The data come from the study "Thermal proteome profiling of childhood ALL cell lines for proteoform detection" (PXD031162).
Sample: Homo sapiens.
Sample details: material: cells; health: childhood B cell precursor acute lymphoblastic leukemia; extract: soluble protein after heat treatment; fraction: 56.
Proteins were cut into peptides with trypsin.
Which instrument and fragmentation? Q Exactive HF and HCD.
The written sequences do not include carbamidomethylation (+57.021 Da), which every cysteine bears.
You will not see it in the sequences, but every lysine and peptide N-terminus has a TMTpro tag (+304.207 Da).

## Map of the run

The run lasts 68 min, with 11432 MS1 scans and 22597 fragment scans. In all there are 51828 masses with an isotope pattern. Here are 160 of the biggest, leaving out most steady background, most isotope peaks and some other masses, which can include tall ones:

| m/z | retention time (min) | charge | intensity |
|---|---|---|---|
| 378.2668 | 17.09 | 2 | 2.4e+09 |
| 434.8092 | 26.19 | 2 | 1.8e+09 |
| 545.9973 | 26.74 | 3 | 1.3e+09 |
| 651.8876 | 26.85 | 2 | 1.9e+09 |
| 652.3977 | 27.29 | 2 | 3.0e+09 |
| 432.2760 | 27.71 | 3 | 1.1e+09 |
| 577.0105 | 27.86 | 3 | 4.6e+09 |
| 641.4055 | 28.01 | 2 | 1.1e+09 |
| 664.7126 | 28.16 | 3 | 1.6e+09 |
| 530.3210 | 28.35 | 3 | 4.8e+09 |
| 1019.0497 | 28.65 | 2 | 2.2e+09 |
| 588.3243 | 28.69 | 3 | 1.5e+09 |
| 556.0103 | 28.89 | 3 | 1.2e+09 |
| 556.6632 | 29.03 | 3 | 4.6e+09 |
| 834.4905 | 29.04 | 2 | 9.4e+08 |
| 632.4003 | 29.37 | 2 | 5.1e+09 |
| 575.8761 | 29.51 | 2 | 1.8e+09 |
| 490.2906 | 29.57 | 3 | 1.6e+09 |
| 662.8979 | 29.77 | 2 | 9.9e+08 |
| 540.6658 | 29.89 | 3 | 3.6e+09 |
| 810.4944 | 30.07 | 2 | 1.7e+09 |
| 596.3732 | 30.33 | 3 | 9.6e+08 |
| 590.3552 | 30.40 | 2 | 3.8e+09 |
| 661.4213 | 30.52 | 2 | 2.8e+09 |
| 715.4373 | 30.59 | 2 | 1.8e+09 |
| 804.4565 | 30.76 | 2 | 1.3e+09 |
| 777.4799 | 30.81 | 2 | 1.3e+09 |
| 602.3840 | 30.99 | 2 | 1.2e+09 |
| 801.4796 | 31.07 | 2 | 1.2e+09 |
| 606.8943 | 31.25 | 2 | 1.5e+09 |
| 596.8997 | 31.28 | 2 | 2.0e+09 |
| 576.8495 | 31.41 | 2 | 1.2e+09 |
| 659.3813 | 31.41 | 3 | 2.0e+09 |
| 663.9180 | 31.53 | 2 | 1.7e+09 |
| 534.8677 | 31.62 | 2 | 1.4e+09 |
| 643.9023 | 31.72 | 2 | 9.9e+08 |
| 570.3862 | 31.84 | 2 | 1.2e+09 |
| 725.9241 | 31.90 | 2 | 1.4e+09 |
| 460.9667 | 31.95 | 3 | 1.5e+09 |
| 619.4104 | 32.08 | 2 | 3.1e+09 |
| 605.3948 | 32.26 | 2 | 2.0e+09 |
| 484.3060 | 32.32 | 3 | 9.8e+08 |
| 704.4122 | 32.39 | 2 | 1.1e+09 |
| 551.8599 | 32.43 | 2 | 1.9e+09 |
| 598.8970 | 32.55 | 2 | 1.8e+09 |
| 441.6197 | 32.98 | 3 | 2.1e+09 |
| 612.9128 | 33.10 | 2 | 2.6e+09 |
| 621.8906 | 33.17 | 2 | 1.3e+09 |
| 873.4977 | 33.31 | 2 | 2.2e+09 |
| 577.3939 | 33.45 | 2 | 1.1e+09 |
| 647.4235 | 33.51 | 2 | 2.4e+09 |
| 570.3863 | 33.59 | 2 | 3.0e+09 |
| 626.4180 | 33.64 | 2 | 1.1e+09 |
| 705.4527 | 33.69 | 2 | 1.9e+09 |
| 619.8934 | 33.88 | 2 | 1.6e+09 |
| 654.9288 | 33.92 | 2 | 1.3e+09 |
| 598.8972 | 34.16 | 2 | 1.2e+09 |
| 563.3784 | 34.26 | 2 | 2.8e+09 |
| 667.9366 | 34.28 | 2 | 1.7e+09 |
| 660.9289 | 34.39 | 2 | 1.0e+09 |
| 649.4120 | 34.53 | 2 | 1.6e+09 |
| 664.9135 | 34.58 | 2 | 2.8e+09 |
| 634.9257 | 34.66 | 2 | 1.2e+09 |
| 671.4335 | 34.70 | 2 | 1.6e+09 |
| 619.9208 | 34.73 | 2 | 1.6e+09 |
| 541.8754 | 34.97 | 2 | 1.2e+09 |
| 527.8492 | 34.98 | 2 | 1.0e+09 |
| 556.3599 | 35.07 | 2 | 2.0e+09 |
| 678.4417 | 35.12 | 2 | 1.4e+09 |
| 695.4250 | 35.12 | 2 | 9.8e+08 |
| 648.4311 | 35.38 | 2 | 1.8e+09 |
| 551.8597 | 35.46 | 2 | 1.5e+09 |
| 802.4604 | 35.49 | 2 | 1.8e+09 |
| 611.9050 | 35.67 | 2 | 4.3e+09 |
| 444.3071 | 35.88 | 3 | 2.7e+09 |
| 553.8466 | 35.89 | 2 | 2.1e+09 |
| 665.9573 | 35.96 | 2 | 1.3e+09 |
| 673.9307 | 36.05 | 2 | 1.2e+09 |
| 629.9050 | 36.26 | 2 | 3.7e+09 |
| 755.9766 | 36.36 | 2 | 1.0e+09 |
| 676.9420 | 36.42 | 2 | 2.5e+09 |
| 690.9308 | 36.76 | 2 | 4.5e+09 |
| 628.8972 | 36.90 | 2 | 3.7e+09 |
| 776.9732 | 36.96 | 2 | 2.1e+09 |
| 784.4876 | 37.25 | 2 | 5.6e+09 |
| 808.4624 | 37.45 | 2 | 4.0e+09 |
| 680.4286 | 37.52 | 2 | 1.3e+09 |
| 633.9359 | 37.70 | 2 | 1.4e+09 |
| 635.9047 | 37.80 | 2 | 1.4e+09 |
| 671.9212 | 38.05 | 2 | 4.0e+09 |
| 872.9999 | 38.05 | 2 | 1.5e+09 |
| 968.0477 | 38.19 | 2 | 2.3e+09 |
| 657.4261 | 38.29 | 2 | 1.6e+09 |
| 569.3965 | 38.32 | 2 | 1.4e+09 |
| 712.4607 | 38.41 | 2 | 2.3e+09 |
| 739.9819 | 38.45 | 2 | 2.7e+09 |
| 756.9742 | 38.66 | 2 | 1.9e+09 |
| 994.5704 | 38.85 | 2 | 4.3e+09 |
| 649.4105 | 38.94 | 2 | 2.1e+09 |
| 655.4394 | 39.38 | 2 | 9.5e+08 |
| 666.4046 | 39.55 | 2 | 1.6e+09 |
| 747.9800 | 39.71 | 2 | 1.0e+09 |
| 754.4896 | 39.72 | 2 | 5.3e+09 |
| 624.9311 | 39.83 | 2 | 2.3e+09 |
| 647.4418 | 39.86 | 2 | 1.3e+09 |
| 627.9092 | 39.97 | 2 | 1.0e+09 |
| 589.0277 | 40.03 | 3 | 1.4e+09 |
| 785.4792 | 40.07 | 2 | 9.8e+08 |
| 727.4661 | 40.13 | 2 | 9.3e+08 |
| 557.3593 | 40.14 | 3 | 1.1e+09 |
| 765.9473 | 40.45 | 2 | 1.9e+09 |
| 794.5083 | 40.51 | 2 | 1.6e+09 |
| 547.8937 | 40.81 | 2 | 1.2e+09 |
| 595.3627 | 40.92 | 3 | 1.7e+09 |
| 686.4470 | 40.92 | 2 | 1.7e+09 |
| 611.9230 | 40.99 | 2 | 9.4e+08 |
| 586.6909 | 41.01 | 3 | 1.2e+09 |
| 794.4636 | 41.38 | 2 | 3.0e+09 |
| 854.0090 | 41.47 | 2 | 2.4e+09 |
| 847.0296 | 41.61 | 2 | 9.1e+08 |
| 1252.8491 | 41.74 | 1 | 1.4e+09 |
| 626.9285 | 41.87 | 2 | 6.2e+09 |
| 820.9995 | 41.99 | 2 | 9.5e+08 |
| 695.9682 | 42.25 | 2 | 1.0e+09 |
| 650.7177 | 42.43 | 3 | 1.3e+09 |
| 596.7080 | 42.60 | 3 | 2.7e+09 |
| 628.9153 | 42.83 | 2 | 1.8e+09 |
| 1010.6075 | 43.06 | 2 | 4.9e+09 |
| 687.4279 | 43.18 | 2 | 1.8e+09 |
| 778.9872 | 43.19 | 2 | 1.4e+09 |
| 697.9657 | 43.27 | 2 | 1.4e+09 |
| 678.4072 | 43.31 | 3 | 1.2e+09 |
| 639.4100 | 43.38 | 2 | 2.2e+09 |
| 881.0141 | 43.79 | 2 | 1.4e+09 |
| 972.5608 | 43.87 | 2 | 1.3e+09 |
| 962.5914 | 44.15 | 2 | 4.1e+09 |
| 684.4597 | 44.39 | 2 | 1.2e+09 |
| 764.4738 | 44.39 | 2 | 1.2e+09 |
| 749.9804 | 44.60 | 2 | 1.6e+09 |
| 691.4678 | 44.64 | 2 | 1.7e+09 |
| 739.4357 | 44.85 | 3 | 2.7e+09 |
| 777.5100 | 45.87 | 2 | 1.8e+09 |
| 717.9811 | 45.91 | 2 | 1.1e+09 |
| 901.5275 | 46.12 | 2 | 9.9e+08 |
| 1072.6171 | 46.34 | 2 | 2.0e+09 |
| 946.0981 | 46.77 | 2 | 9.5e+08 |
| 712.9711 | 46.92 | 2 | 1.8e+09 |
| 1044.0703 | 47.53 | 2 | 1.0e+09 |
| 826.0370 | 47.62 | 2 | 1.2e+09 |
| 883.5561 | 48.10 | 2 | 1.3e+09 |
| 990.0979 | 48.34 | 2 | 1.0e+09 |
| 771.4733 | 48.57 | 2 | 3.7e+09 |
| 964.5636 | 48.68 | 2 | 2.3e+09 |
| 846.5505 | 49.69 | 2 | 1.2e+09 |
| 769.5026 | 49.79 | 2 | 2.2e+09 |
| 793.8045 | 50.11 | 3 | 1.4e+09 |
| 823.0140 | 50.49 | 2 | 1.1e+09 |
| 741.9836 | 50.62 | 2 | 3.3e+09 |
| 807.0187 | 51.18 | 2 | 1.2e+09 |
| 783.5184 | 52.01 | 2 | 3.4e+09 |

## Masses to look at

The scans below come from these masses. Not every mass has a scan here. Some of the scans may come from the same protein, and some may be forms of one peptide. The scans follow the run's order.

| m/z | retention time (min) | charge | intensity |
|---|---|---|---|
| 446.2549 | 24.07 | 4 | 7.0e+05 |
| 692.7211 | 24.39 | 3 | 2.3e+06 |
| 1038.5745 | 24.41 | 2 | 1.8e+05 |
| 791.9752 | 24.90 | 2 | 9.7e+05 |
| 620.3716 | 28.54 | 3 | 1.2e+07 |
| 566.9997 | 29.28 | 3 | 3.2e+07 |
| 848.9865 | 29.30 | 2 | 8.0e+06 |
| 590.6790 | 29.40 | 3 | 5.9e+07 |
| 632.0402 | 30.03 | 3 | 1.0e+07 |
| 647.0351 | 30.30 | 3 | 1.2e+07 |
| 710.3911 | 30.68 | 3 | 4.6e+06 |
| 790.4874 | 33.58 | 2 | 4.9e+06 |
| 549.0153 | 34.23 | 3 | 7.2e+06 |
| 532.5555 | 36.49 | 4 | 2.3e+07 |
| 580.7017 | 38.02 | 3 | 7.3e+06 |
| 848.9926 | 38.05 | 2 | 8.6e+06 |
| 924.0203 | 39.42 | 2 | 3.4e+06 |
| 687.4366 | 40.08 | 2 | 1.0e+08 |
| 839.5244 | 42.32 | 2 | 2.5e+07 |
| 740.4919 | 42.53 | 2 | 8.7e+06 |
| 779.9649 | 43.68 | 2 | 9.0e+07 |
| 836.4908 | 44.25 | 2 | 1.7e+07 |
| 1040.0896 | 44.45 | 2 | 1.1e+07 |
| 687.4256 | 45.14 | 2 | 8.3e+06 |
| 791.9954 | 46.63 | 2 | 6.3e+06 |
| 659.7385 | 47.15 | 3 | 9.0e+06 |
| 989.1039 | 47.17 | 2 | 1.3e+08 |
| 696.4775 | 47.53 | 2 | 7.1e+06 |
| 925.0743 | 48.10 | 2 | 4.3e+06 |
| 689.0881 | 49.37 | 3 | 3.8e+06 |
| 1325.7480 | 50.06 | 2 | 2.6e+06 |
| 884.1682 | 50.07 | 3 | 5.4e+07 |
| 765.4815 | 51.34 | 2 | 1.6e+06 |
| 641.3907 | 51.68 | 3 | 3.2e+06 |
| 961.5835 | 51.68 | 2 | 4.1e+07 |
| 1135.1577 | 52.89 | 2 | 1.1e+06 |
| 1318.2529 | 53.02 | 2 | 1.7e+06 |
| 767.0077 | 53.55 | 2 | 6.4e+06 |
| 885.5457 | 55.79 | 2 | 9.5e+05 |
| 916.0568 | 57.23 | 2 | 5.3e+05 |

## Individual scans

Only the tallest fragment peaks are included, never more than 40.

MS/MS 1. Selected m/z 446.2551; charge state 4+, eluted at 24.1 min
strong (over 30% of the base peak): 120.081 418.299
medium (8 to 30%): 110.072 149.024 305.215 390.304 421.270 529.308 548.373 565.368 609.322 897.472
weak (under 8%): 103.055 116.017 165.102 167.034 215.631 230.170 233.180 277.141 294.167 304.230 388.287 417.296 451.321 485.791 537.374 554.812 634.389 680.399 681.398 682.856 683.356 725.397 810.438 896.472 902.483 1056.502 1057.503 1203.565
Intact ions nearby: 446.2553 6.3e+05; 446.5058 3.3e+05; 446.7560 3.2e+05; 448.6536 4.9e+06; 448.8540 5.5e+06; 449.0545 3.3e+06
Shortlist:
1. LFCSEHRPK (0.99)
Protein: High mobility group protein B2 (HMGB2, P26583)
Annotated peaks: 451.321 y1; 548.373 y2; 421.270 y4++; 485.791 y5++; 529.308 y6++; 609.322 y7++; 682.856 y8++; 418.299 b1; 565.368 b2; 725.397 b3; 390.304 a1; 537.374 a2; 294.167 int(HR); 110.072 Imm-H; 120.081 Imm-F; 305.215 whole tag; 683.356 y8++ isotope

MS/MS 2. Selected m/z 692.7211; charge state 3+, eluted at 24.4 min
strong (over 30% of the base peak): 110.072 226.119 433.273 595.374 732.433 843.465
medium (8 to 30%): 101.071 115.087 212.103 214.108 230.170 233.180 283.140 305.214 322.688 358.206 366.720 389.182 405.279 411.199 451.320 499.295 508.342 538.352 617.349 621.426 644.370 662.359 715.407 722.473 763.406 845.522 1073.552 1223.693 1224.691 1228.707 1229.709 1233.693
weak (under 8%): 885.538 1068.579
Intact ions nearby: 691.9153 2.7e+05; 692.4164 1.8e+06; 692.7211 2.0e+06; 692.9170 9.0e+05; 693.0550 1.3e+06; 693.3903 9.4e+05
Shortlist:
1. QPNAQPQYLHGSK (0.99)
Protein: Cytoplasmic FMR1-interacting protein 1 (CYFIP1, Q7L576)
Annotated peaks: 451.320 y1; 538.352 y2; 595.374 y3; 732.433 y4; 366.720 y4++; 845.522 y5; 1233.693 y8; 617.349 y8++; 433.273 b1; 644.370 b3; 715.407 b4; 843.465 b5; 1068.579 b7; 358.206 y4-NH3++; 405.279 a1; 212.103 int(PN); 226.119 int(QP); 283.140 int(PNA); 389.182 int(PQY); 411.199 int(PNAQ); 101.071 Imm-Q; 110.072 Imm-H; 305.214 whole tag
Likely also present: GHYTIGK (2+), giving 499.295 b2; 508.342 y2; 621.426 y3; 662.359 b3; 722.473 y4; 763.406 b4; 885.538 y5

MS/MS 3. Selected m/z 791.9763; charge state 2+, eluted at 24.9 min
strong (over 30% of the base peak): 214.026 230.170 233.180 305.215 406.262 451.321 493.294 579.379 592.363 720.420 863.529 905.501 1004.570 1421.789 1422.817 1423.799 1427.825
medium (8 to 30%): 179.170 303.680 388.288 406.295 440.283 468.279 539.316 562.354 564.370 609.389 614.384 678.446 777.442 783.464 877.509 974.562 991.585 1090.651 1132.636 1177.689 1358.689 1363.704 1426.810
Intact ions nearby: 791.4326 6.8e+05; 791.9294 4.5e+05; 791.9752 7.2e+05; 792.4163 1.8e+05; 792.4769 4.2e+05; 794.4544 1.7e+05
Shortlist:
1. TSVQGQVQK (0.99)
Protein: BMP-2-inducible protein kinase (BMP2K, Q9NSY1)
Annotated peaks: 451.321 y1; 579.379 y2; 678.446 y3; 863.529 y5; 991.585 y6; 1090.651 y7; 1177.689 y8; 406.262 b1; 493.294 b2; 592.363 b3; 720.420 b4; 777.442 b5; 905.501 b6; 1004.570 b7; 1132.636 b8; 562.354 y2-NH3; 974.562 y6-NH3; 564.370 a3; 877.509 a6; 783.464 prec-NH3++; 305.215 whole tag

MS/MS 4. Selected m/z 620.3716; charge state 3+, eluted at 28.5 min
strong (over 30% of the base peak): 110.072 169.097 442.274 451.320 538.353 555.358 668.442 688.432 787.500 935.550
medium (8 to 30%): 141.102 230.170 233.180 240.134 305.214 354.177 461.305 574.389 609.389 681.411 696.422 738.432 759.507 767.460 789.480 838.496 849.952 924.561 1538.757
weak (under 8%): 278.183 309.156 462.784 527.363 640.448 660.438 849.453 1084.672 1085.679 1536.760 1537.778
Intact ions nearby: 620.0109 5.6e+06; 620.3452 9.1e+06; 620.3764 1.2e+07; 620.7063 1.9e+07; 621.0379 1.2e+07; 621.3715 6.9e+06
Shortlist:
1. GVLNVHPAASASK (0.99)
Protein: PHD finger protein 3 (PHF3, Q92576)
Annotated peaks: 451.320 y1; 538.353 y2; 609.389 y3; 696.422 y4; 767.460 y5; 838.496 y6; 935.550 y7; 461.305 b2; 574.389 b3; 688.432 b4; 787.500 b5; 924.561 b6; 462.784 b6++; 660.438 a4; 759.507 a5; 141.102 int(PA-CO); 169.097 int(PA); 240.134 int(PAA); 110.072 Imm-H; 305.214 whole tag

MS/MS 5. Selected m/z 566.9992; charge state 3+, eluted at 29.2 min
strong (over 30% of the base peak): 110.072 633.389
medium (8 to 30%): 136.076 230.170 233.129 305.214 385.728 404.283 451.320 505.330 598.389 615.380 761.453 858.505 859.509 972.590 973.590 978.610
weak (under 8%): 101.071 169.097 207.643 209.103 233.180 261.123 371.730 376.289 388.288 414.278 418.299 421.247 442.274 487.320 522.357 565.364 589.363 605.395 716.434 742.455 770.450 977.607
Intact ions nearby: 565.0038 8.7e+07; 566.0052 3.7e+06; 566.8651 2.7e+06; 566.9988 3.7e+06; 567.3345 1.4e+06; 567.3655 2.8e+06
Shortlist:
1. VTQHAPYFK (0.99)
Protein: Thioredoxin-dependent peroxide reductase, mitochondrial (PRDX3, P30048)
Annotated peaks: 451.320 y1; 598.389 y2; 761.453 y3; 858.505 y4; 404.283 b1; 505.330 b2; 633.389 b3; 770.450 b4; 385.728 b4++; 421.247 b5++; 487.320 b2-H2O; 615.380 b3-H2O; 376.289 a1; 605.395 a3; 742.455 a4; 169.097 int(AP); 209.103 int(HA); 233.129 int(PY-CO); 261.123 int(PY); 101.071 Imm-Q; 110.072 Imm-H; 136.076 Imm-Y; 305.214 whole tag; 859.509 y4 isotope

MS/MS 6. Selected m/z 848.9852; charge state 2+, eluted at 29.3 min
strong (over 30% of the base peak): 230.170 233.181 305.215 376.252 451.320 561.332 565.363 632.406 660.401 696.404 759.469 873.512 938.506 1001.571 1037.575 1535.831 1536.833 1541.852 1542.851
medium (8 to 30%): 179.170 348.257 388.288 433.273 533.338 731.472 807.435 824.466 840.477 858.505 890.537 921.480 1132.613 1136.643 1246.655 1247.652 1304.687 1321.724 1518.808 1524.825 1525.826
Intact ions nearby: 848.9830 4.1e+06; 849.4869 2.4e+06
Shortlist:
1. AGQVVNQMNK (0.99)
Protein: BMP-2-inducible protein kinase (BMP2K, Q9NSY1)
Annotated peaks: 451.320 y1; 565.363 y2; 696.404 y3; 824.466 y4; 938.506 y5; 1037.575 y6; 1136.643 y7; 1321.724 y9; 376.252 b1; 433.273 b2; 561.332 b3; 660.401 b4; 759.469 b5; 873.512 b6; 1001.571 b7; 1132.613 b8; 1246.655 b9; 807.435 y4-NH3; 921.480 y5-NH3; 1304.687 y9-NH3; 348.257 a1; 533.338 a3; 632.406 a4; 731.472 a5; 840.477 prec-NH3++; 305.215 whole tag; 1247.652 b9 isotope

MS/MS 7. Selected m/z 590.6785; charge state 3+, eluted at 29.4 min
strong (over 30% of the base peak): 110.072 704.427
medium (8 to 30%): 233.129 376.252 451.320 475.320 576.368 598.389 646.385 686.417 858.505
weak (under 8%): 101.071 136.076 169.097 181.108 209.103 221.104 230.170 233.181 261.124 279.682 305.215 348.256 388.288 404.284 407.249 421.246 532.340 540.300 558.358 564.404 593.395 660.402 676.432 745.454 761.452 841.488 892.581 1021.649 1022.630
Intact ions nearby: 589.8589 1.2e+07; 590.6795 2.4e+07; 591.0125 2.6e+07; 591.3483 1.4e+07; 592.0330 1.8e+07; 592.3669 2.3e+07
Relative to scan 5, the neutral mass is about 71.04 Da heavier. Recurring here: that scan's y1, y2, y3 and y4. Moved by the same mass, divided by the ion's charge: scan 5's b1 to 475.320 (b2 here), b2 to 576.368 (b3 here), b3 to 704.427 (b4 here), b4 to 841.488 (b5 here), b4++ to 421.246 (b5++ here).
Shortlist:
1. AVTQHAPYFK (0.99)
Protein: Thioredoxin-dependent peroxide reductase, mitochondrial (PRDX3, P30048)
Annotated peaks: 451.320 y1; 598.389 y2; 761.452 y3; 858.505 y4; 376.252 b1; 475.320 b2; 576.368 b3; 704.427 b4; 841.488 b5; 421.246 b5++; 558.358 b3-H2O; 686.417 b4-H2O; 348.256 a1; 676.432 a4; 169.097 int(AP); 181.108 int(HA-CO); 209.103 int(HA); 233.129 int(PY-CO); 261.124 int(PY); 101.071 Imm-Q; 110.072 Imm-H; 136.076 Imm-Y; 305.215 whole tag

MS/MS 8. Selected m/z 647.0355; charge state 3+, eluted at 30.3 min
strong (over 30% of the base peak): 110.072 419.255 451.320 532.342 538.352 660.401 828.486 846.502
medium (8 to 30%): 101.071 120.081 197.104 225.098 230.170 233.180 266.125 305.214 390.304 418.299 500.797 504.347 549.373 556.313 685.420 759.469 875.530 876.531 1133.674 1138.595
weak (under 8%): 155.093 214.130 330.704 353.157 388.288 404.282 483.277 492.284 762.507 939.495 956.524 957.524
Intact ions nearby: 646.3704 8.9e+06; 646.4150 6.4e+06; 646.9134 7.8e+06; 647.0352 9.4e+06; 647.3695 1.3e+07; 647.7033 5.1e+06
Shortlist:
1. NIQVSHQE(me)FSK (0.90)
Protein: Programmed cell death 6-interacting protein (PDCD6IP, Q8WUM4)
Annotated peaks: 451.320 y1; 538.352 y2; 685.420 y3; 828.486 y4; 419.255 b1; 532.342 b2; 660.401 b3; 759.469 b4; 846.502 b5; 492.284 b6++; 556.313 b7++; 483.277 b6-H2O++; 504.347 a2; 197.104 int(SH-CO); 225.098 int(SH); 266.125 int(HQ); 353.157 int(SHQ); 101.071 Imm-Q; 110.072 Imm-H; 120.081 Imm-F; 305.214 whole tag

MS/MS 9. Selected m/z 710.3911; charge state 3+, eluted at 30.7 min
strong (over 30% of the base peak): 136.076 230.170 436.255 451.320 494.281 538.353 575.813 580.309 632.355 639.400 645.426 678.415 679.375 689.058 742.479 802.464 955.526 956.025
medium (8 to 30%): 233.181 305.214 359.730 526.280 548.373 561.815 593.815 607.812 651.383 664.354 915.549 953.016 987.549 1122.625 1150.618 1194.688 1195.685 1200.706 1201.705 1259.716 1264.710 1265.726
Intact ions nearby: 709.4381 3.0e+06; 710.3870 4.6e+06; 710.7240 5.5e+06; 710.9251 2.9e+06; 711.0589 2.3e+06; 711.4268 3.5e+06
Shortlist:
1. REM(ox)VSQYLYTSK (0.99)
Protein: Protein diaphanous homolog 1 (DIAPH1, O60610)
Annotated peaks: 451.320 y1; 538.353 y2; 639.400 y3; 802.464 y4; 915.549 y5; 526.280 b6++; 607.812 b7++; 664.354 b8++; 987.549 b6-CH4SO; 1150.618 b7-CH4SO; 689.058 prec-CH4SO+++; 136.076 Imm-Y; 305.214 whole tag

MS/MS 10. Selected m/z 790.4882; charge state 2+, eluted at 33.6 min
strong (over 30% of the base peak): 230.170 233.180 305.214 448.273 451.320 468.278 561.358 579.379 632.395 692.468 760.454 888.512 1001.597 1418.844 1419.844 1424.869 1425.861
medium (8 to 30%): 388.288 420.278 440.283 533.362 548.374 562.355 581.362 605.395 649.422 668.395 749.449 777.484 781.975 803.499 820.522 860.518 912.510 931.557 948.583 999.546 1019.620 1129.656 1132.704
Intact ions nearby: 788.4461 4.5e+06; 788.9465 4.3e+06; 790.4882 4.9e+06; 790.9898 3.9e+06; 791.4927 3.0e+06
Shortlist:
1. E(me)LAQQIQK (0.90)
Protein: Eukaryotic initiation factor 4A-I (EIF4A1, P60842) (or a close relative)
Annotated peaks: 451.320 y1; 579.379 y2; 692.468 y3; 820.522 y4; 948.583 y5; 1019.620 y6; 1132.704 y7; 448.273 b1; 561.358 b2; 632.395 b3; 760.454 b4; 888.512 b5; 1001.597 b6; 1129.656 b7; 562.355 y2-NH3; 803.499 y4-NH3; 931.557 y5-NH3; 420.278 a1; 533.362 a2; 860.518 a5; 781.975 prec-NH3++; 305.214 whole tag

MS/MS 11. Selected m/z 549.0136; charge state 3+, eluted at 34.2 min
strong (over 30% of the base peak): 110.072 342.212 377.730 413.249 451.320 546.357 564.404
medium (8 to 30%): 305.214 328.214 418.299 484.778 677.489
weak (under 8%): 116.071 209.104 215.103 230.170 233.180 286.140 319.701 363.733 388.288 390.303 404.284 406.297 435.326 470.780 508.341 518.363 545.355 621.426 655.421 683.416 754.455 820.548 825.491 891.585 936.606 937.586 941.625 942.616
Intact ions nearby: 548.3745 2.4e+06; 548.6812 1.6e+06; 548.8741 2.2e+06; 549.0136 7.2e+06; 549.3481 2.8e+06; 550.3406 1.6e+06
Shortlist:
1. LQHAAE(me)LIK (0.90)
Protein: Programmed cell death 6-interacting protein (PDCD6IP, Q8WUM4)
Annotated peaks: 451.320 y1; 564.404 y2; 677.489 y3; 820.548 y4; 891.585 y5; 418.299 b1; 546.357 b2; 683.416 b3; 342.212 b3++; 754.455 b4; 377.730 b4++; 825.491 b5; 413.249 b5++; 484.778 b6++; 390.303 a1; 518.363 a2; 655.421 a3; 209.104 int(HA); 215.103 int(AE(me)); 286.140 int(AAE(me)); 110.072 Imm-H; 305.214 whole tag

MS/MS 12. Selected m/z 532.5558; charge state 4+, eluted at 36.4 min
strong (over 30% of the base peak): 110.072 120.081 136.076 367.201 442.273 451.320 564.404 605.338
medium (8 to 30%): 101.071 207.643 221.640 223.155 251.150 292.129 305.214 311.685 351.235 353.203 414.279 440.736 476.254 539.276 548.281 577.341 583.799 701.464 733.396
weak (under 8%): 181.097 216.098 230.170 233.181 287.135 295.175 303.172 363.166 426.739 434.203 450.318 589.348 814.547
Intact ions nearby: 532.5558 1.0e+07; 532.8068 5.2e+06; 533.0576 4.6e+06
Shortlist:
1. HYQFASGAFLHIK (0.99)
Protein: Programmed cell death 6-interacting protein (PDCD6IP, Q8WUM4)
Annotated peaks: 451.320 y1; 564.404 y2; 701.464 y3; 351.235 y3++; 814.547 y4; 442.273 b1; 221.640 b1++; 605.338 b2; 303.172 b2++; 733.396 b3; 367.201 b3++; 440.736 b4++; 476.254 b5++; 548.281 b7++; 583.799 b8++; 539.276 b7-H2O++; 414.279 a1; 577.341 a2; 216.098 int(ASG); 223.155 int(LH-CO); 251.150 int(LH); 287.135 int(ASGA); 292.129 int(YQ); 363.166 int(FASG); 434.203 int(QFAS); 101.071 Imm-Q; 110.072 Imm-H; 120.081 Imm-F; 136.076 Imm-Y; 305.214 whole tag

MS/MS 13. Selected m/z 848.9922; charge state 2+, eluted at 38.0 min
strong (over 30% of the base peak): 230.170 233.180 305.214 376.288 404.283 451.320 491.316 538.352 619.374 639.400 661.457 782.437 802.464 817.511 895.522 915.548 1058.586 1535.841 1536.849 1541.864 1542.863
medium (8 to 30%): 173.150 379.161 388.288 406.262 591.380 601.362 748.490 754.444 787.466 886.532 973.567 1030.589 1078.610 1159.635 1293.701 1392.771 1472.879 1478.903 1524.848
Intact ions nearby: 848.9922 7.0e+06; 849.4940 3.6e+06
Compared with scan 9, the neutral mass is about 432.18 Da lighter. Recurring here: scan 9's y1, y2, y3, y4 and y5.
Shortlist:
1. VSQYLYTSK (0.99)
Protein: Protein diaphanous homolog 1 (DIAPH1, O60610)
Annotated peaks: 451.320 y1; 538.352 y2; 639.400 y3; 802.464 y4; 915.548 y5; 1078.610 y6; 1293.701 y8; 404.283 b1; 491.316 b2; 619.374 b3; 782.437 b4; 895.522 b5; 1058.586 b6; 1159.635 b7; 601.362 b3-H2O; 376.288 a1; 591.380 a3; 754.444 a4; 1030.589 a6; 379.161 int(SQY); 305.214 whole tag

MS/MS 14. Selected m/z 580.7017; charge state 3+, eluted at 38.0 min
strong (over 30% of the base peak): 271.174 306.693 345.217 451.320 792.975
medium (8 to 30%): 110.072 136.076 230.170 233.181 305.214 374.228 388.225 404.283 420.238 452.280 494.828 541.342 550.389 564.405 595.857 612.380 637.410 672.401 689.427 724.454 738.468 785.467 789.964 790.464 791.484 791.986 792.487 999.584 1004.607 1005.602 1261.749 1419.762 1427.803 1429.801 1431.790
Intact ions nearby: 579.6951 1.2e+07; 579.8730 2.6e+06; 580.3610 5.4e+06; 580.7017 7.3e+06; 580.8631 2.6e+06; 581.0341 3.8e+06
Shortlist:
1. RIDITLSSVK (0.99)
Protein: Galectin-3-binding protein (LGALS3BP, Q08380)
Annotated peaks: 451.320 y1; 550.389 y2; 724.454 y4; 689.427 b3; 345.217 b3++; 452.280 b5++; 595.857 b8++; 672.401 b3-NH3; 305.214 whole tag

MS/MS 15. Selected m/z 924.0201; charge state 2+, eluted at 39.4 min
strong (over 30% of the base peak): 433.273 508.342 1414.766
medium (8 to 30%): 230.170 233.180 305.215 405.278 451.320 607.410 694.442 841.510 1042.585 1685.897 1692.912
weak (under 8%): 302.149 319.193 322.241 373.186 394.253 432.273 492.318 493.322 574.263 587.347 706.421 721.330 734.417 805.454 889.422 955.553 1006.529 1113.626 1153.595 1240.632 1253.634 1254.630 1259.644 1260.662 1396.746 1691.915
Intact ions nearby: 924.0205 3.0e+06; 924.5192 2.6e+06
Shortlist:
1. QPGFASNFSVGK (0.99)
Protein: Tudor domain-containing protein 7 (TDRD7, Q8NHU6)
Annotated peaks: 451.320 y1; 508.342 y2; 607.410 y3; 694.442 y4; 841.510 y5; 955.553 y6; 1042.585 y7; 1113.626 y8; 1414.766 y11; 433.273 b1; 587.347 b3; 734.417 b4; 805.454 b5; 1006.529 b7; 1153.595 b8; 1240.632 b9; 1396.746 y11-H2O; 405.278 a1; 706.421 a4; 302.149 int(PGF); 373.186 int(PGFA); 574.263 int(PGFASN); 305.215 whole tag

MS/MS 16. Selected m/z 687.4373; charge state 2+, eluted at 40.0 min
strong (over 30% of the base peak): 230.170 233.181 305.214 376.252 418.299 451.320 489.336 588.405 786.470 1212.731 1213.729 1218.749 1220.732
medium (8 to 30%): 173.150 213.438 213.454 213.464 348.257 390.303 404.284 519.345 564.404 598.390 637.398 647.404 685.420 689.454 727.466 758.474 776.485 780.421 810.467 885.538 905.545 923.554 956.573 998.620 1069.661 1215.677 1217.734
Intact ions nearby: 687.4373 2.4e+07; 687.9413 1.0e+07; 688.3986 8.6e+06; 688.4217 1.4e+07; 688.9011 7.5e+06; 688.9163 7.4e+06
Shortlist:
1. ALVTSFK (0.99)
Protein: Cullin-5 (CUL5, Q93034)
Annotated peaks: 451.320 y1; 598.390 y2; 685.420 y3; 786.470 y4; 885.538 y5; 998.620 y6; 376.252 b1; 489.336 b2; 588.405 b3; 689.454 b4; 776.485 b5; 923.554 b6; 758.474 b5-H2O; 905.545 b6-H2O; 348.257 a1; 305.214 whole tag

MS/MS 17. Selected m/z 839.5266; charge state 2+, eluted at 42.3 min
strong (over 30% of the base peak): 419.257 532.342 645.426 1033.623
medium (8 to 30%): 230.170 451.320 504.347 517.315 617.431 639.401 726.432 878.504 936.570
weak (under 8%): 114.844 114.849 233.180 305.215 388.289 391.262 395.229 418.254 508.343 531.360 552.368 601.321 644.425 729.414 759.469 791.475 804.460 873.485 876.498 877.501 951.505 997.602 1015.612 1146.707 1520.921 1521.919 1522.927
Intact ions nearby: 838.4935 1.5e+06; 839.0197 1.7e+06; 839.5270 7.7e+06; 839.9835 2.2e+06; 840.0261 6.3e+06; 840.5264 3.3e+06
Shortlist:
1. NIIPPLSSTK (0.99)
Protein: ATP-dependent (S)-NAD(P)H-hydrate dehydratase (NAXD, Q8IW45)
Annotated peaks: 451.320 y1; 552.368 y2; 639.401 y3; 726.432 y4; 936.570 y6; 1033.623 y7; 517.315 y7++; 1146.707 y8; 419.257 b1; 532.342 b2; 645.426 b3; 1015.612 y7-H2O; 391.262 a1; 504.347 a2; 617.431 a3; 395.229 int(PPLS); 305.215 whole tag

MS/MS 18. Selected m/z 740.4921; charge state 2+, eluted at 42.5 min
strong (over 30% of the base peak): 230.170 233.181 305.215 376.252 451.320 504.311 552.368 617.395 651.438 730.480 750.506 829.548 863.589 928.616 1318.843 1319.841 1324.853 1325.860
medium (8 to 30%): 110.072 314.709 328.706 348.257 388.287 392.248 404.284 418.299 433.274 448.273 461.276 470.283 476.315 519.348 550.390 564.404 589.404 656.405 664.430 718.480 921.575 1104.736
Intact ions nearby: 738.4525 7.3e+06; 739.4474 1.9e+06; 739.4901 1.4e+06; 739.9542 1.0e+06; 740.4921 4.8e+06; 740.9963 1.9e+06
Shortlist:
1. AGAILVVTK (0.99)
Protein: Vacuolar fusion protein MON1 homolog B (MON1B, Q7L1V2)
Annotated peaks: 451.320 y1; 552.368 y2; 651.438 y3; 750.506 y4; 863.589 y5; 1104.736 y8; 376.252 b1; 433.274 b2; 504.311 b3; 617.395 b4; 730.480 b5; 829.548 b6; 928.616 b7; 348.257 a1; 476.315 a3; 589.404 a4; 305.215 whole tag

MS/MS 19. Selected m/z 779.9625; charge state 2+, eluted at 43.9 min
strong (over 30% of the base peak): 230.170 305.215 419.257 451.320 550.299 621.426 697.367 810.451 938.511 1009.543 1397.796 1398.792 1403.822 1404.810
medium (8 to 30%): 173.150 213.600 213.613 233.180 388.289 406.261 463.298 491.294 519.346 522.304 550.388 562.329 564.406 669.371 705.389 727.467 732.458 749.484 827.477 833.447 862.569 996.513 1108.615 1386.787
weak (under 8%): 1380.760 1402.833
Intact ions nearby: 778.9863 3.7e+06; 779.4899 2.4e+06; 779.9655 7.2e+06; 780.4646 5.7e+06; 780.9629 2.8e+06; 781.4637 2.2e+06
Shortlist:
1. NMFLQAVK (0.90)
Protein: Protein diaphanous homolog 1 (DIAPH1, O60610)
Annotated peaks: 451.320 y1; 550.388 y2; 621.426 y3; 749.484 y4; 862.569 y5; 419.257 b1; 550.299 b2; 697.367 b3; 810.451 b4; 938.511 b5; 1009.543 b6; 1108.615 b7; 732.458 y4-NH3; 562.329 y7-NH3++; 522.304 a2; 669.371 a3; 305.215 whole tag

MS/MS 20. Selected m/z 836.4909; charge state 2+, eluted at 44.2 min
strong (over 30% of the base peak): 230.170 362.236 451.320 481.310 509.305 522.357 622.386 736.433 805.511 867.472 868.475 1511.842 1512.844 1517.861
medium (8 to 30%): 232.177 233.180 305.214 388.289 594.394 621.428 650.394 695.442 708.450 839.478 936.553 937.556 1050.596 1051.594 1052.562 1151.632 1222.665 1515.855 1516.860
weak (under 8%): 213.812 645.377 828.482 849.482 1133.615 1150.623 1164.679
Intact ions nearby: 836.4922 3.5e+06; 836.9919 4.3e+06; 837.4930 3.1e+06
Shortlist:
1. GFINMPSVAK (0.99)
Protein: PHD finger protein 3 (PHF3, Q92576)
Annotated peaks: 451.320 y1; 522.357 y2; 621.428 y3; 805.511 y5; 936.553 y6; 1050.596 y7; 362.236 b1; 509.305 b2; 622.386 b3; 736.433 b4; 867.472 b5; 1150.623 b8; 481.310 a2; 594.394 a3; 839.478 a5; 305.214 whole tag; 868.475 b5 isotope; 937.556 y6 isotope

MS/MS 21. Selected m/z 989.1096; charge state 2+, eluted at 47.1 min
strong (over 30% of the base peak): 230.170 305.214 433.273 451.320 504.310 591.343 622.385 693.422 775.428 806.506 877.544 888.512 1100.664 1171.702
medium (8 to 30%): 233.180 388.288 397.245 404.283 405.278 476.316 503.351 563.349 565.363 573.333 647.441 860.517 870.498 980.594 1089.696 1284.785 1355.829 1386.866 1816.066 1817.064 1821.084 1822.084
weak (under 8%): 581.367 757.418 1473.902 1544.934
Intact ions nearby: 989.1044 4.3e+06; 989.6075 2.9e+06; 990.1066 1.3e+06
Shortlist:
1. QASPSIVIALAGNK (0.90)
Protein: Ras-related protein Rab-5B (RAB5B, P61020)
Annotated peaks: 451.320 y1; 565.363 y2; 622.385 y3; 693.422 y4; 806.506 y5; 877.544 y6; 1089.696 y8; 1386.866 y11; 1473.902 y12; 1544.934 y13; 433.273 b1; 504.310 b2; 591.343 b3; 775.428 b5; 888.512 b6; 1100.664 b8; 1171.702 b9; 1284.785 b10; 1355.829 b11; 860.517 y6-NH3; 573.333 b3-H2O; 757.418 b5-H2O; 870.498 b6-H2O; 405.278 a1; 476.316 a2; 563.349 a3; 980.594 prec-NH3++; 397.245 int(PSIV); 581.367 int(PSIVIA); 305.214 whole tag

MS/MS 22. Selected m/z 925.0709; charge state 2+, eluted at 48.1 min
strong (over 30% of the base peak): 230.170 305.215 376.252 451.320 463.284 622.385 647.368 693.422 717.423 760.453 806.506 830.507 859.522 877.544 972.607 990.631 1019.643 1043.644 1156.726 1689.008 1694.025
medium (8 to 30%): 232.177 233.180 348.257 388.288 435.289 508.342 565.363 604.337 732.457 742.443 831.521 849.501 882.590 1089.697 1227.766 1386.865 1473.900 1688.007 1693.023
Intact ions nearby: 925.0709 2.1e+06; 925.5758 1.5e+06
Against scan 21, this peptide measures about 128.08 Da lighter. Shared peaks include that scan's y2, y3, y4, y5, y6, y8, y11 and y12. Shifted by that mass: that scan's b6 to 760.453 (b5 here), b8 to 972.607 (b7 here), b9 to 1043.644 (b8 here), b10 to 1156.726 (b9 here), b11 to 1227.766 (b10 here).
Shortlist:
1. ASPSIVIALAGNK (0.99)
Protein: Ras-related protein Rab-5B (RAB5B, P61020)
Annotated peaks: 451.320 y1; 565.363 y2; 622.385 y3; 693.422 y4; 806.506 y5; 877.544 y6; 990.631 y7; 1089.697 y8; 1386.865 y11; 1473.900 y12; 376.252 b1; 463.284 b2; 647.368 b4; 760.453 b5; 859.522 b6; 972.607 b7; 1043.644 b8; 1156.726 b9; 1227.766 b10; 742.443 b5-H2O; 348.257 a1; 435.289 a2; 732.457 a5; 831.521 a6; 305.215 whole tag

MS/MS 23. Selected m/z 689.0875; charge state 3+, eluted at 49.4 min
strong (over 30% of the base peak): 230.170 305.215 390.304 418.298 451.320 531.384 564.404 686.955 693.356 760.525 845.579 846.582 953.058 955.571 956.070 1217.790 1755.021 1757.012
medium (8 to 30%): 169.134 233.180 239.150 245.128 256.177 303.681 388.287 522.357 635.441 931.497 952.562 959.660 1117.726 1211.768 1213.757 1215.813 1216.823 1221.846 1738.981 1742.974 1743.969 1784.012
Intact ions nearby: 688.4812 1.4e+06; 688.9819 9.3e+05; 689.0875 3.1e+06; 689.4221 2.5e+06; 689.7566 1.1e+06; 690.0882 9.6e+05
Shortlist:
1. LCDVRPFLPVLK (0.99)
Protein: Phosphatidylinositol 4,5-bisphosphate 3-kinase catalytic subunit beta isoform (PIK3CB, P42338)
Annotated peaks: 451.320 y1; 564.404 y2; 760.525 y4; 1117.726 y7; 686.955 y9++; 418.298 b1; 693.356 b3; 931.497 b5-NH3; 390.304 a1; 305.215 whole tag

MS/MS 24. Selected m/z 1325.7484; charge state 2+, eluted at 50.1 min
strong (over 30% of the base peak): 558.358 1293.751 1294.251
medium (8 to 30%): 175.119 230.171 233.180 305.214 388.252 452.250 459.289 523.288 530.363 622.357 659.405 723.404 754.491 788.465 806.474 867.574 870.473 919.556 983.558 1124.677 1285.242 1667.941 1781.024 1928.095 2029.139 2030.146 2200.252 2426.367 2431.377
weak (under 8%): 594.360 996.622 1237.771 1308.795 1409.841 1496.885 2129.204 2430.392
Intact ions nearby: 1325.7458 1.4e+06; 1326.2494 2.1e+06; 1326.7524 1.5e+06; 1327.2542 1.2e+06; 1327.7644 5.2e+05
Shortlist:
1. M(ox)AVTFIGNSTAIQELFKR (0.99)
Protein: Tubulin beta chain (TUBB, P07437)
Annotated peaks: 175.119 y1; 754.491 y3; 867.574 y4; 996.622 y5; 1124.677 y6; 1237.771 y7; 1308.795 y8; 1409.841 y9; 1496.885 y10; 1667.941 y12; 1781.024 y13; 1928.095 y14; 2029.139 y15; 452.250 b1; 523.288 b2; 622.357 b3; 723.404 b4; 870.473 b5; 983.558 b6; 459.289 b2-CH4SO; 558.358 b3-CH4SO; 659.405 b4-CH4SO; 806.474 b5-CH4SO; 919.556 b6-CH4SO; 594.360 a3; 1293.751 prec-CH4SO++; 305.214 whole tag; 1294.251 prec-CH4SO++ isotope; 2030.146 y15 isotope

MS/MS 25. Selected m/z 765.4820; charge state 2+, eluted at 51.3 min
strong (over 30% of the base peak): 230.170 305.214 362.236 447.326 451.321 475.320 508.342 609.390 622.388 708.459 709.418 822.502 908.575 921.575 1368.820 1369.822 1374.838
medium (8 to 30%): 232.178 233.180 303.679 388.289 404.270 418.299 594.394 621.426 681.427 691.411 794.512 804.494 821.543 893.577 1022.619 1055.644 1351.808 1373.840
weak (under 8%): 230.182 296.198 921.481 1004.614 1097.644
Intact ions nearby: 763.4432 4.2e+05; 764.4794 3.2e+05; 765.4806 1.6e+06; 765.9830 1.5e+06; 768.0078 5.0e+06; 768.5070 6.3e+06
Shortlist:
1. GIFSLVTGK (0.99)
Protein: Glutamine-dependent NAD(+) synthetase (NADSYN1, Q6IA69)
Annotated peaks: 451.321 y1; 508.342 y2; 609.390 y3; 708.459 y4; 821.543 y5; 908.575 y6; 1055.644 y7; 362.236 b1; 475.320 b2; 622.388 b3; 709.418 b4; 822.502 b5; 921.575 b6; 1022.619 b7; 691.411 b4-H2O; 804.494 b5-H2O; 1004.614 b7-H2O; 447.326 a2; 594.394 a3; 681.427 a4; 794.512 a5; 893.577 a6; 305.214 whole tag

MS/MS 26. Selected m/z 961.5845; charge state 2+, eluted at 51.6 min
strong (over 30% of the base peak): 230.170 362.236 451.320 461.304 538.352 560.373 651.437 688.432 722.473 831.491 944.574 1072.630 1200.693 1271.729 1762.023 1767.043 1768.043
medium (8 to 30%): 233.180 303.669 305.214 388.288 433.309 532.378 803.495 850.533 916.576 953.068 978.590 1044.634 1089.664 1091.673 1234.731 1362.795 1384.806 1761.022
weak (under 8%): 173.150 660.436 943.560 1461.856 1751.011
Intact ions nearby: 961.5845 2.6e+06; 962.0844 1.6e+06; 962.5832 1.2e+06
Shortlist:
1. GVVQE(me)LQQAISK (0.90)
Protein: Elongation factor 1-delta (EEF1D, P29692)
Annotated peaks: 451.320 y1; 538.352 y2; 651.437 y3; 722.473 y4; 850.533 y5; 978.590 y6; 1091.673 y7; 1234.731 y8; 1362.795 y9; 1461.856 y10; 362.236 b1; 461.304 b2; 560.373 b3; 688.432 b4; 831.491 b5; 944.574 b6; 1072.630 b7; 1200.693 b8; 1271.729 b9; 1384.806 b10; 433.309 a2; 532.378 a3; 660.436 a4; 803.495 a5; 916.576 a6; 1044.634 a7; 953.068 prec-NH3++; 305.214 whole tag

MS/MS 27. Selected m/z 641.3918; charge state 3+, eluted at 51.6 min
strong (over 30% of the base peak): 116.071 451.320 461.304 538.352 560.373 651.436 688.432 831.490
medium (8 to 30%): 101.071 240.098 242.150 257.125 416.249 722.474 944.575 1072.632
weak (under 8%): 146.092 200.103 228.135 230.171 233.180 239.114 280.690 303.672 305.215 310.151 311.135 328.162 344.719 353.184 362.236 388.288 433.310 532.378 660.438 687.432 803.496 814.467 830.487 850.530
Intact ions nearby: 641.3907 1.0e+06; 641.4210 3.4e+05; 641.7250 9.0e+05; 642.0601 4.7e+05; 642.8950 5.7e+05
The same neutral mass as scan 26, in a different charge state and at about the same time. Recurring here: scan 26's b5, b6, b7, y1, y2, y3, y4 and y5.
Shortlist:
1. GVVQE(me)LQQAISK (0.90)
Protein: Elongation factor 1-delta (EEF1D, P29692)
Annotated peaks: 451.320 y1; 538.352 y2; 651.436 y3; 722.474 y4; 850.530 y5; 362.236 b1; 461.304 b2; 560.373 b3; 688.432 b4; 831.490 b5; 944.575 b6; 1072.632 b7; 814.467 b5-NH3; 433.310 a2; 532.378 a3; 660.438 a4; 803.496 a5; 200.103 int(QA); 228.135 int(VQ); 242.150 int(LQ); 257.125 int(QQ); 328.162 int(QQA); 101.071 Imm-Q; 305.215 whole tag

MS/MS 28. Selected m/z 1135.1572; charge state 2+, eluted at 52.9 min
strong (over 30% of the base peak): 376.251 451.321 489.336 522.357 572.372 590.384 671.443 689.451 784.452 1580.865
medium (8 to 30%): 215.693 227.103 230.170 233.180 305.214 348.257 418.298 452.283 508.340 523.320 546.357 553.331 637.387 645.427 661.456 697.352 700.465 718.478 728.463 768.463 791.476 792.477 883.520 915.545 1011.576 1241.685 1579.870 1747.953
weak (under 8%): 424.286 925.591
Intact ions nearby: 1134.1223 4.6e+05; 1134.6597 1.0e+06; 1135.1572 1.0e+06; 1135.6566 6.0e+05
Shortlist:
1. ALTVPELTQ(deam)QVFDAK (0.45)
2. ALTVPELTQQVFDAK at M+1 (0.45)
The extra dalton could be deamidation or an isotope peak.
Protein: Tubulin beta chain (TUBB, P07437)
Annotated peaks (best match): 451.321 y1; 522.357 y2; 637.387 y3; 784.452 y4; 883.520 y5; 1011.576 y6; 376.251 b1; 489.336 b2; 590.384 b3; 689.451 b4; 915.545 b6; 1747.953 b13; 572.372 b3-H2O; 671.443 b4-H2O; 348.257 a1; 661.456 a4; 227.103 int(PE); 305.214 whole tag

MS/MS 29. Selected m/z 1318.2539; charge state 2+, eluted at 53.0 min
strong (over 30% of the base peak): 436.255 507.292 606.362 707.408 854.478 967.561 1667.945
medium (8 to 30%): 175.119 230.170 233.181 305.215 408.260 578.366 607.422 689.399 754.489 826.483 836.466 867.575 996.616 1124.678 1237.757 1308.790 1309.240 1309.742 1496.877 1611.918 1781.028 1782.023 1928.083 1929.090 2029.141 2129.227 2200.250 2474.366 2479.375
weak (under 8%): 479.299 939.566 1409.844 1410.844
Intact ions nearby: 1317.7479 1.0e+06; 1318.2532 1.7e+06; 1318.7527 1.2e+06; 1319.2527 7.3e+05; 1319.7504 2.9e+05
Shortlist:
1. MAVTFIGNSTAIQELFKR at M+1 (0.99)
Protein: Tubulin beta chain (TUBB, P07437)
Annotated peaks: 175.119 y1; 607.422 y2; 754.489 y3; 867.575 y4; 996.616 y5; 1124.678 y6; 1237.757 y7; 1308.790 y8; 1409.844 y9; 1496.877 y10; 1667.945 y12; 1781.028 y13; 1928.083 y14; 2029.141 y15; 436.255 b1; 507.292 b2; 606.362 b3; 707.408 b4; 854.478 b5; 967.561 b6; 689.399 b4-H2O; 836.466 b5-H2O; 408.260 a1; 479.299 a2; 578.366 a3; 826.483 a5; 939.566 a6; 1309.240 prec-NH3++; 305.215 whole tag; 1309.742 prec-NH3++ isotope; 1410.844 y9 isotope; 1782.023 y13 isotope; 1929.090 y14 isotope

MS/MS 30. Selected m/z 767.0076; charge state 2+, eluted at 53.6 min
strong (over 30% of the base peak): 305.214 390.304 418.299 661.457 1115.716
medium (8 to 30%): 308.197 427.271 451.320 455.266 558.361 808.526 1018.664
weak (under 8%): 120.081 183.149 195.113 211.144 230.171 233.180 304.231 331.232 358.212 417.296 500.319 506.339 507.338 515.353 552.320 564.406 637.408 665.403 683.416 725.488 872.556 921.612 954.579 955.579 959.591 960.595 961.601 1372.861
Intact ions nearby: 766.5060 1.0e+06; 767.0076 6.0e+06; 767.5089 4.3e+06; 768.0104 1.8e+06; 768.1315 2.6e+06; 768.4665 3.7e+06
Shortlist:
1. IPPLFPIK (0.99)
Protein: Breast cancer type 1 susceptibility protein (BRCA1, P38398)
Annotated peaks: 451.320 y1; 564.406 y2; 661.457 y3; 808.526 y4; 921.612 y5; 1018.664 y6; 1115.716 y7; 558.361 y7++; 418.299 b1; 515.353 b2; 725.488 b4; 872.556 b5; 390.304 a1; 183.149 int(PL-CO); 195.113 int(PP); 211.144 int(PL); 308.197 int(PPL); 358.212 int(PLF); 455.266 int(PPLF); 552.320 int(PPLFP); 665.403 int(PPLFPI); 120.081 Imm-F; 305.214 whole tag

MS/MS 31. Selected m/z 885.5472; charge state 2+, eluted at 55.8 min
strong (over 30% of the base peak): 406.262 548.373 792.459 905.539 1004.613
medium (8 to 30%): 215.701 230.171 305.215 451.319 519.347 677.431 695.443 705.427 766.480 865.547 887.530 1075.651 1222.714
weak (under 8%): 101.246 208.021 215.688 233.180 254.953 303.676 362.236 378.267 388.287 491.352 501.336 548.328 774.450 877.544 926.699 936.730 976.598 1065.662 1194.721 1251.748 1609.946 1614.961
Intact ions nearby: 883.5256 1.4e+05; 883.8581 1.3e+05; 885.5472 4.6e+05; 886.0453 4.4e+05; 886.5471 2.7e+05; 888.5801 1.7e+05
Shortlist:
1. TLWSLVAFPK (0.99)
Protein: Cullin-5 (CUL5, Q93034)
Annotated peaks: 451.319 y1; 548.373 y2; 695.443 y3; 766.480 y4; 865.547 y5; 1065.662 y7; 1251.748 y8; 406.262 b1; 519.347 b2; 705.427 b3; 792.459 b4; 905.539 b5; 1004.613 b6; 1075.651 b7; 1222.714 b8; 501.336 b2-H2O; 774.450 b4-H2O; 887.530 b5-H2O; 378.267 a1; 491.352 a2; 677.431 a3; 877.544 a5; 1194.721 a8; 305.215 whole tag

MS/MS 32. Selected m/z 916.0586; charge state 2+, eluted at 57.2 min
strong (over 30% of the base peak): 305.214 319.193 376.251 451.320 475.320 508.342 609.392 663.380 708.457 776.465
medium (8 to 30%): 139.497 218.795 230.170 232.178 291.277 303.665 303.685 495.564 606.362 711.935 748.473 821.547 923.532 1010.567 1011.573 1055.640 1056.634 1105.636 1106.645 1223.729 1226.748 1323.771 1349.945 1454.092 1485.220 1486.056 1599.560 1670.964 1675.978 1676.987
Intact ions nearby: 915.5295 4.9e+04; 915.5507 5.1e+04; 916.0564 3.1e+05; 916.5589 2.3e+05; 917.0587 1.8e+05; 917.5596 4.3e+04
Relative to scan 25, this peptide measures about 301.15 Da heavier. Shared peaks include that scan's y1, y2, y3, y4, y5 and y7. Shifted by that mass: that scan's b1 to 663.380 (b4 here), b2 to 776.465 (b5 here), b3 to 923.532 (b6 here), b4 to 1010.567 (b7 here), b7 to 1323.771 (b10 here).
Shortlist:
1. AVMGIFSLVTGK (0.99)
Protein: Glutamine-dependent NAD(+) synthetase (NADSYN1, Q6IA69)
Annotated peaks: 451.320 y1; 508.342 y2; 609.392 y3; 708.457 y4; 821.547 y5; 1055.640 y7; 376.251 b1; 475.320 b2; 606.362 b3; 663.380 b4; 776.465 b5; 923.532 b6; 1010.567 b7; 1323.771 b10; 1105.636 b8-H2O; 748.473 a5; 305.214 whole tag; 1106.645 b8-H2O isotope

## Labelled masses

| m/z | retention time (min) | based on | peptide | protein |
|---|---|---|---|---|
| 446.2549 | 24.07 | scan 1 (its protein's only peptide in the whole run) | LFCSEHRPK | HMGB2 (rests on one peptide) |
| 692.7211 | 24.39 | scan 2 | QPNAQPQYLHGSK | CYFIP1 |
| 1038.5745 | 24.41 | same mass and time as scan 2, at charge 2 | QPNAQPQYLHGSK | CYFIP1 |
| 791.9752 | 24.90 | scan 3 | TSVQGQVQK | BMP2K |
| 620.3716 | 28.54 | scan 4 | GVLNVHPAASASK | PHF3 |
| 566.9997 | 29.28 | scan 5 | VTQHAPYFK | PRDX3 |
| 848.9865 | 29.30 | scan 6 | AGQVVNQMNK | BMP2K |
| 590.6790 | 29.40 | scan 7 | AVTQHAPYFK | PRDX3 |
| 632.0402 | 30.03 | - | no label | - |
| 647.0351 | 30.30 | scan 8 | NIQVSHQE(me)FSK | PDCD6IP |
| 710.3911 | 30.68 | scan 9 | REM(ox)VSQYLYTSK | DIAPH1 |
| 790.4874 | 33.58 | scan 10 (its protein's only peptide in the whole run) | E(me)LAQQIQK | EIF4A1 (or a close relative) (rests on one peptide) |
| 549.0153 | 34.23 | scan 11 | LQHAAE(me)LIK | PDCD6IP |
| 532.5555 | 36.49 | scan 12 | HYQFASGAFLHIK | PDCD6IP |
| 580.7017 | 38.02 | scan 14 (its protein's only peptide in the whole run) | RIDITLSSVK | LGALS3BP (rests on one peptide) |
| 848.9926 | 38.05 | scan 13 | VSQYLYTSK | DIAPH1 |
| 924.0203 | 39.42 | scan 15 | QPGFASNFSVGK | TDRD7 |
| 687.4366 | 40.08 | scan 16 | ALVTSFK | CUL5 |
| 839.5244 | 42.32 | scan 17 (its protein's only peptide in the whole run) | NIIPPLSSTK | NAXD (rests on one peptide) |
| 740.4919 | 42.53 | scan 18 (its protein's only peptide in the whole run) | AGAILVVTK | MON1B (rests on one peptide) |
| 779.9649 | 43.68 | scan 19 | NMFLQAVK | DIAPH1 |
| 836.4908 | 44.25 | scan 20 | GFINMPSVAK | PHF3 |
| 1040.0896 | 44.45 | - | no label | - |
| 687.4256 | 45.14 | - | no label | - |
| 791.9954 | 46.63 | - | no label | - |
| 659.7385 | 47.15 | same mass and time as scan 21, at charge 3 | QASPSIVIALAGNK | RAB5B |
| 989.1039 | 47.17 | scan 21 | QASPSIVIALAGNK | RAB5B |
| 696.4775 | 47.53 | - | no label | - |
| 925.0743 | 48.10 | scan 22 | ASPSIVIALAGNK | RAB5B |
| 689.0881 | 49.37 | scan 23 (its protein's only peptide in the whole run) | LCDVRPFLPVLK | PIK3CB (rests on one peptide) |
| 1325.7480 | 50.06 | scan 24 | M(ox)AVTFIGNSTAIQELFKR | TUBB |
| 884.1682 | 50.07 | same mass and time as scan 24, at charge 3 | M(ox)AVTFIGNSTAIQELFKR | TUBB |
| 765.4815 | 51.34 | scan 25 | GIFSLVTGK | NADSYN1 |
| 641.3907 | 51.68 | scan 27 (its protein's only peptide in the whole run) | GVVQE(me)LQQAISK | EEF1D (rests on one peptide) |
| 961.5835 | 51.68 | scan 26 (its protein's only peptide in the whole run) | GVVQE(me)LQQAISK | EEF1D (rests on one peptide) |
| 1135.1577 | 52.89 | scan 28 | ALTVPELTQ(deam)QVFDAK (uncertain) | TUBB |
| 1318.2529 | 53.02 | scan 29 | MAVTFIGNSTAIQELFKR at M+1 | TUBB |
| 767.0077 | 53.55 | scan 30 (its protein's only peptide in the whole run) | IPPLFPIK | BRCA1 (rests on one peptide) |
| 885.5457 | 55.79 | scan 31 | TLWSLVAFPK | CUL5 |
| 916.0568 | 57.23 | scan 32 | AVMGIFSLVTGK | NADSYN1 |

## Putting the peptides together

- Scans 3 and 6: 2 peptides of BMP-2-inducible protein kinase (BMP2K, Q9NSY1). These scans cover residues 135-144 and 727-735 of its 1161 residues.
- Scans 4 and 20: 2 peptides of PHD finger protein 3 (PHF3, Q92576). These scans cover residues 909-921 and 1211-1220 of its 2039 residues.
- Scans 5 and 7: 2 peptides of Thioredoxin-dependent peroxide reductase, mitochondrial (PRDX3, P30048). These scans cover residues 64-73 of its 256 residues.
- Scans 8, 11 and 12: 3 peptides of Programmed cell death 6-interacting protein (PDCD6IP, Q8WUM4). These scans cover residues 152-164, 277-285 and 628-638 of its 868 residues.
- Scans 9, 13 and 19: 3 peptides of Protein diaphanous homolog 1 (DIAPH1, O60610). These scans cover residues 122-133 and 1143-1150 of its 1272 residues.
- Scans 16 and 31: 2 peptides of Cullin-5 (CUL5, Q93034). These scans cover residues 268-274 and 633-642 of its 780 residues.
- Scans 21 and 22: 2 peptides of Ras-related protein Rab-5B (RAB5B, P61020). These scans cover residues 121-134 of its 215 residues.
- Scans 24, 28 and 29: 2 peptides of Tubulin beta chain (TUBB, P07437). These scans cover residues 283-297 and 363-380 of its 444 residues.
- Scans 25 and 32: 2 peptides of Glutamine-dependent NAD(+) synthetase (NADSYN1, Q6IA69). These scans cover residues 453-464 of its 706 residues.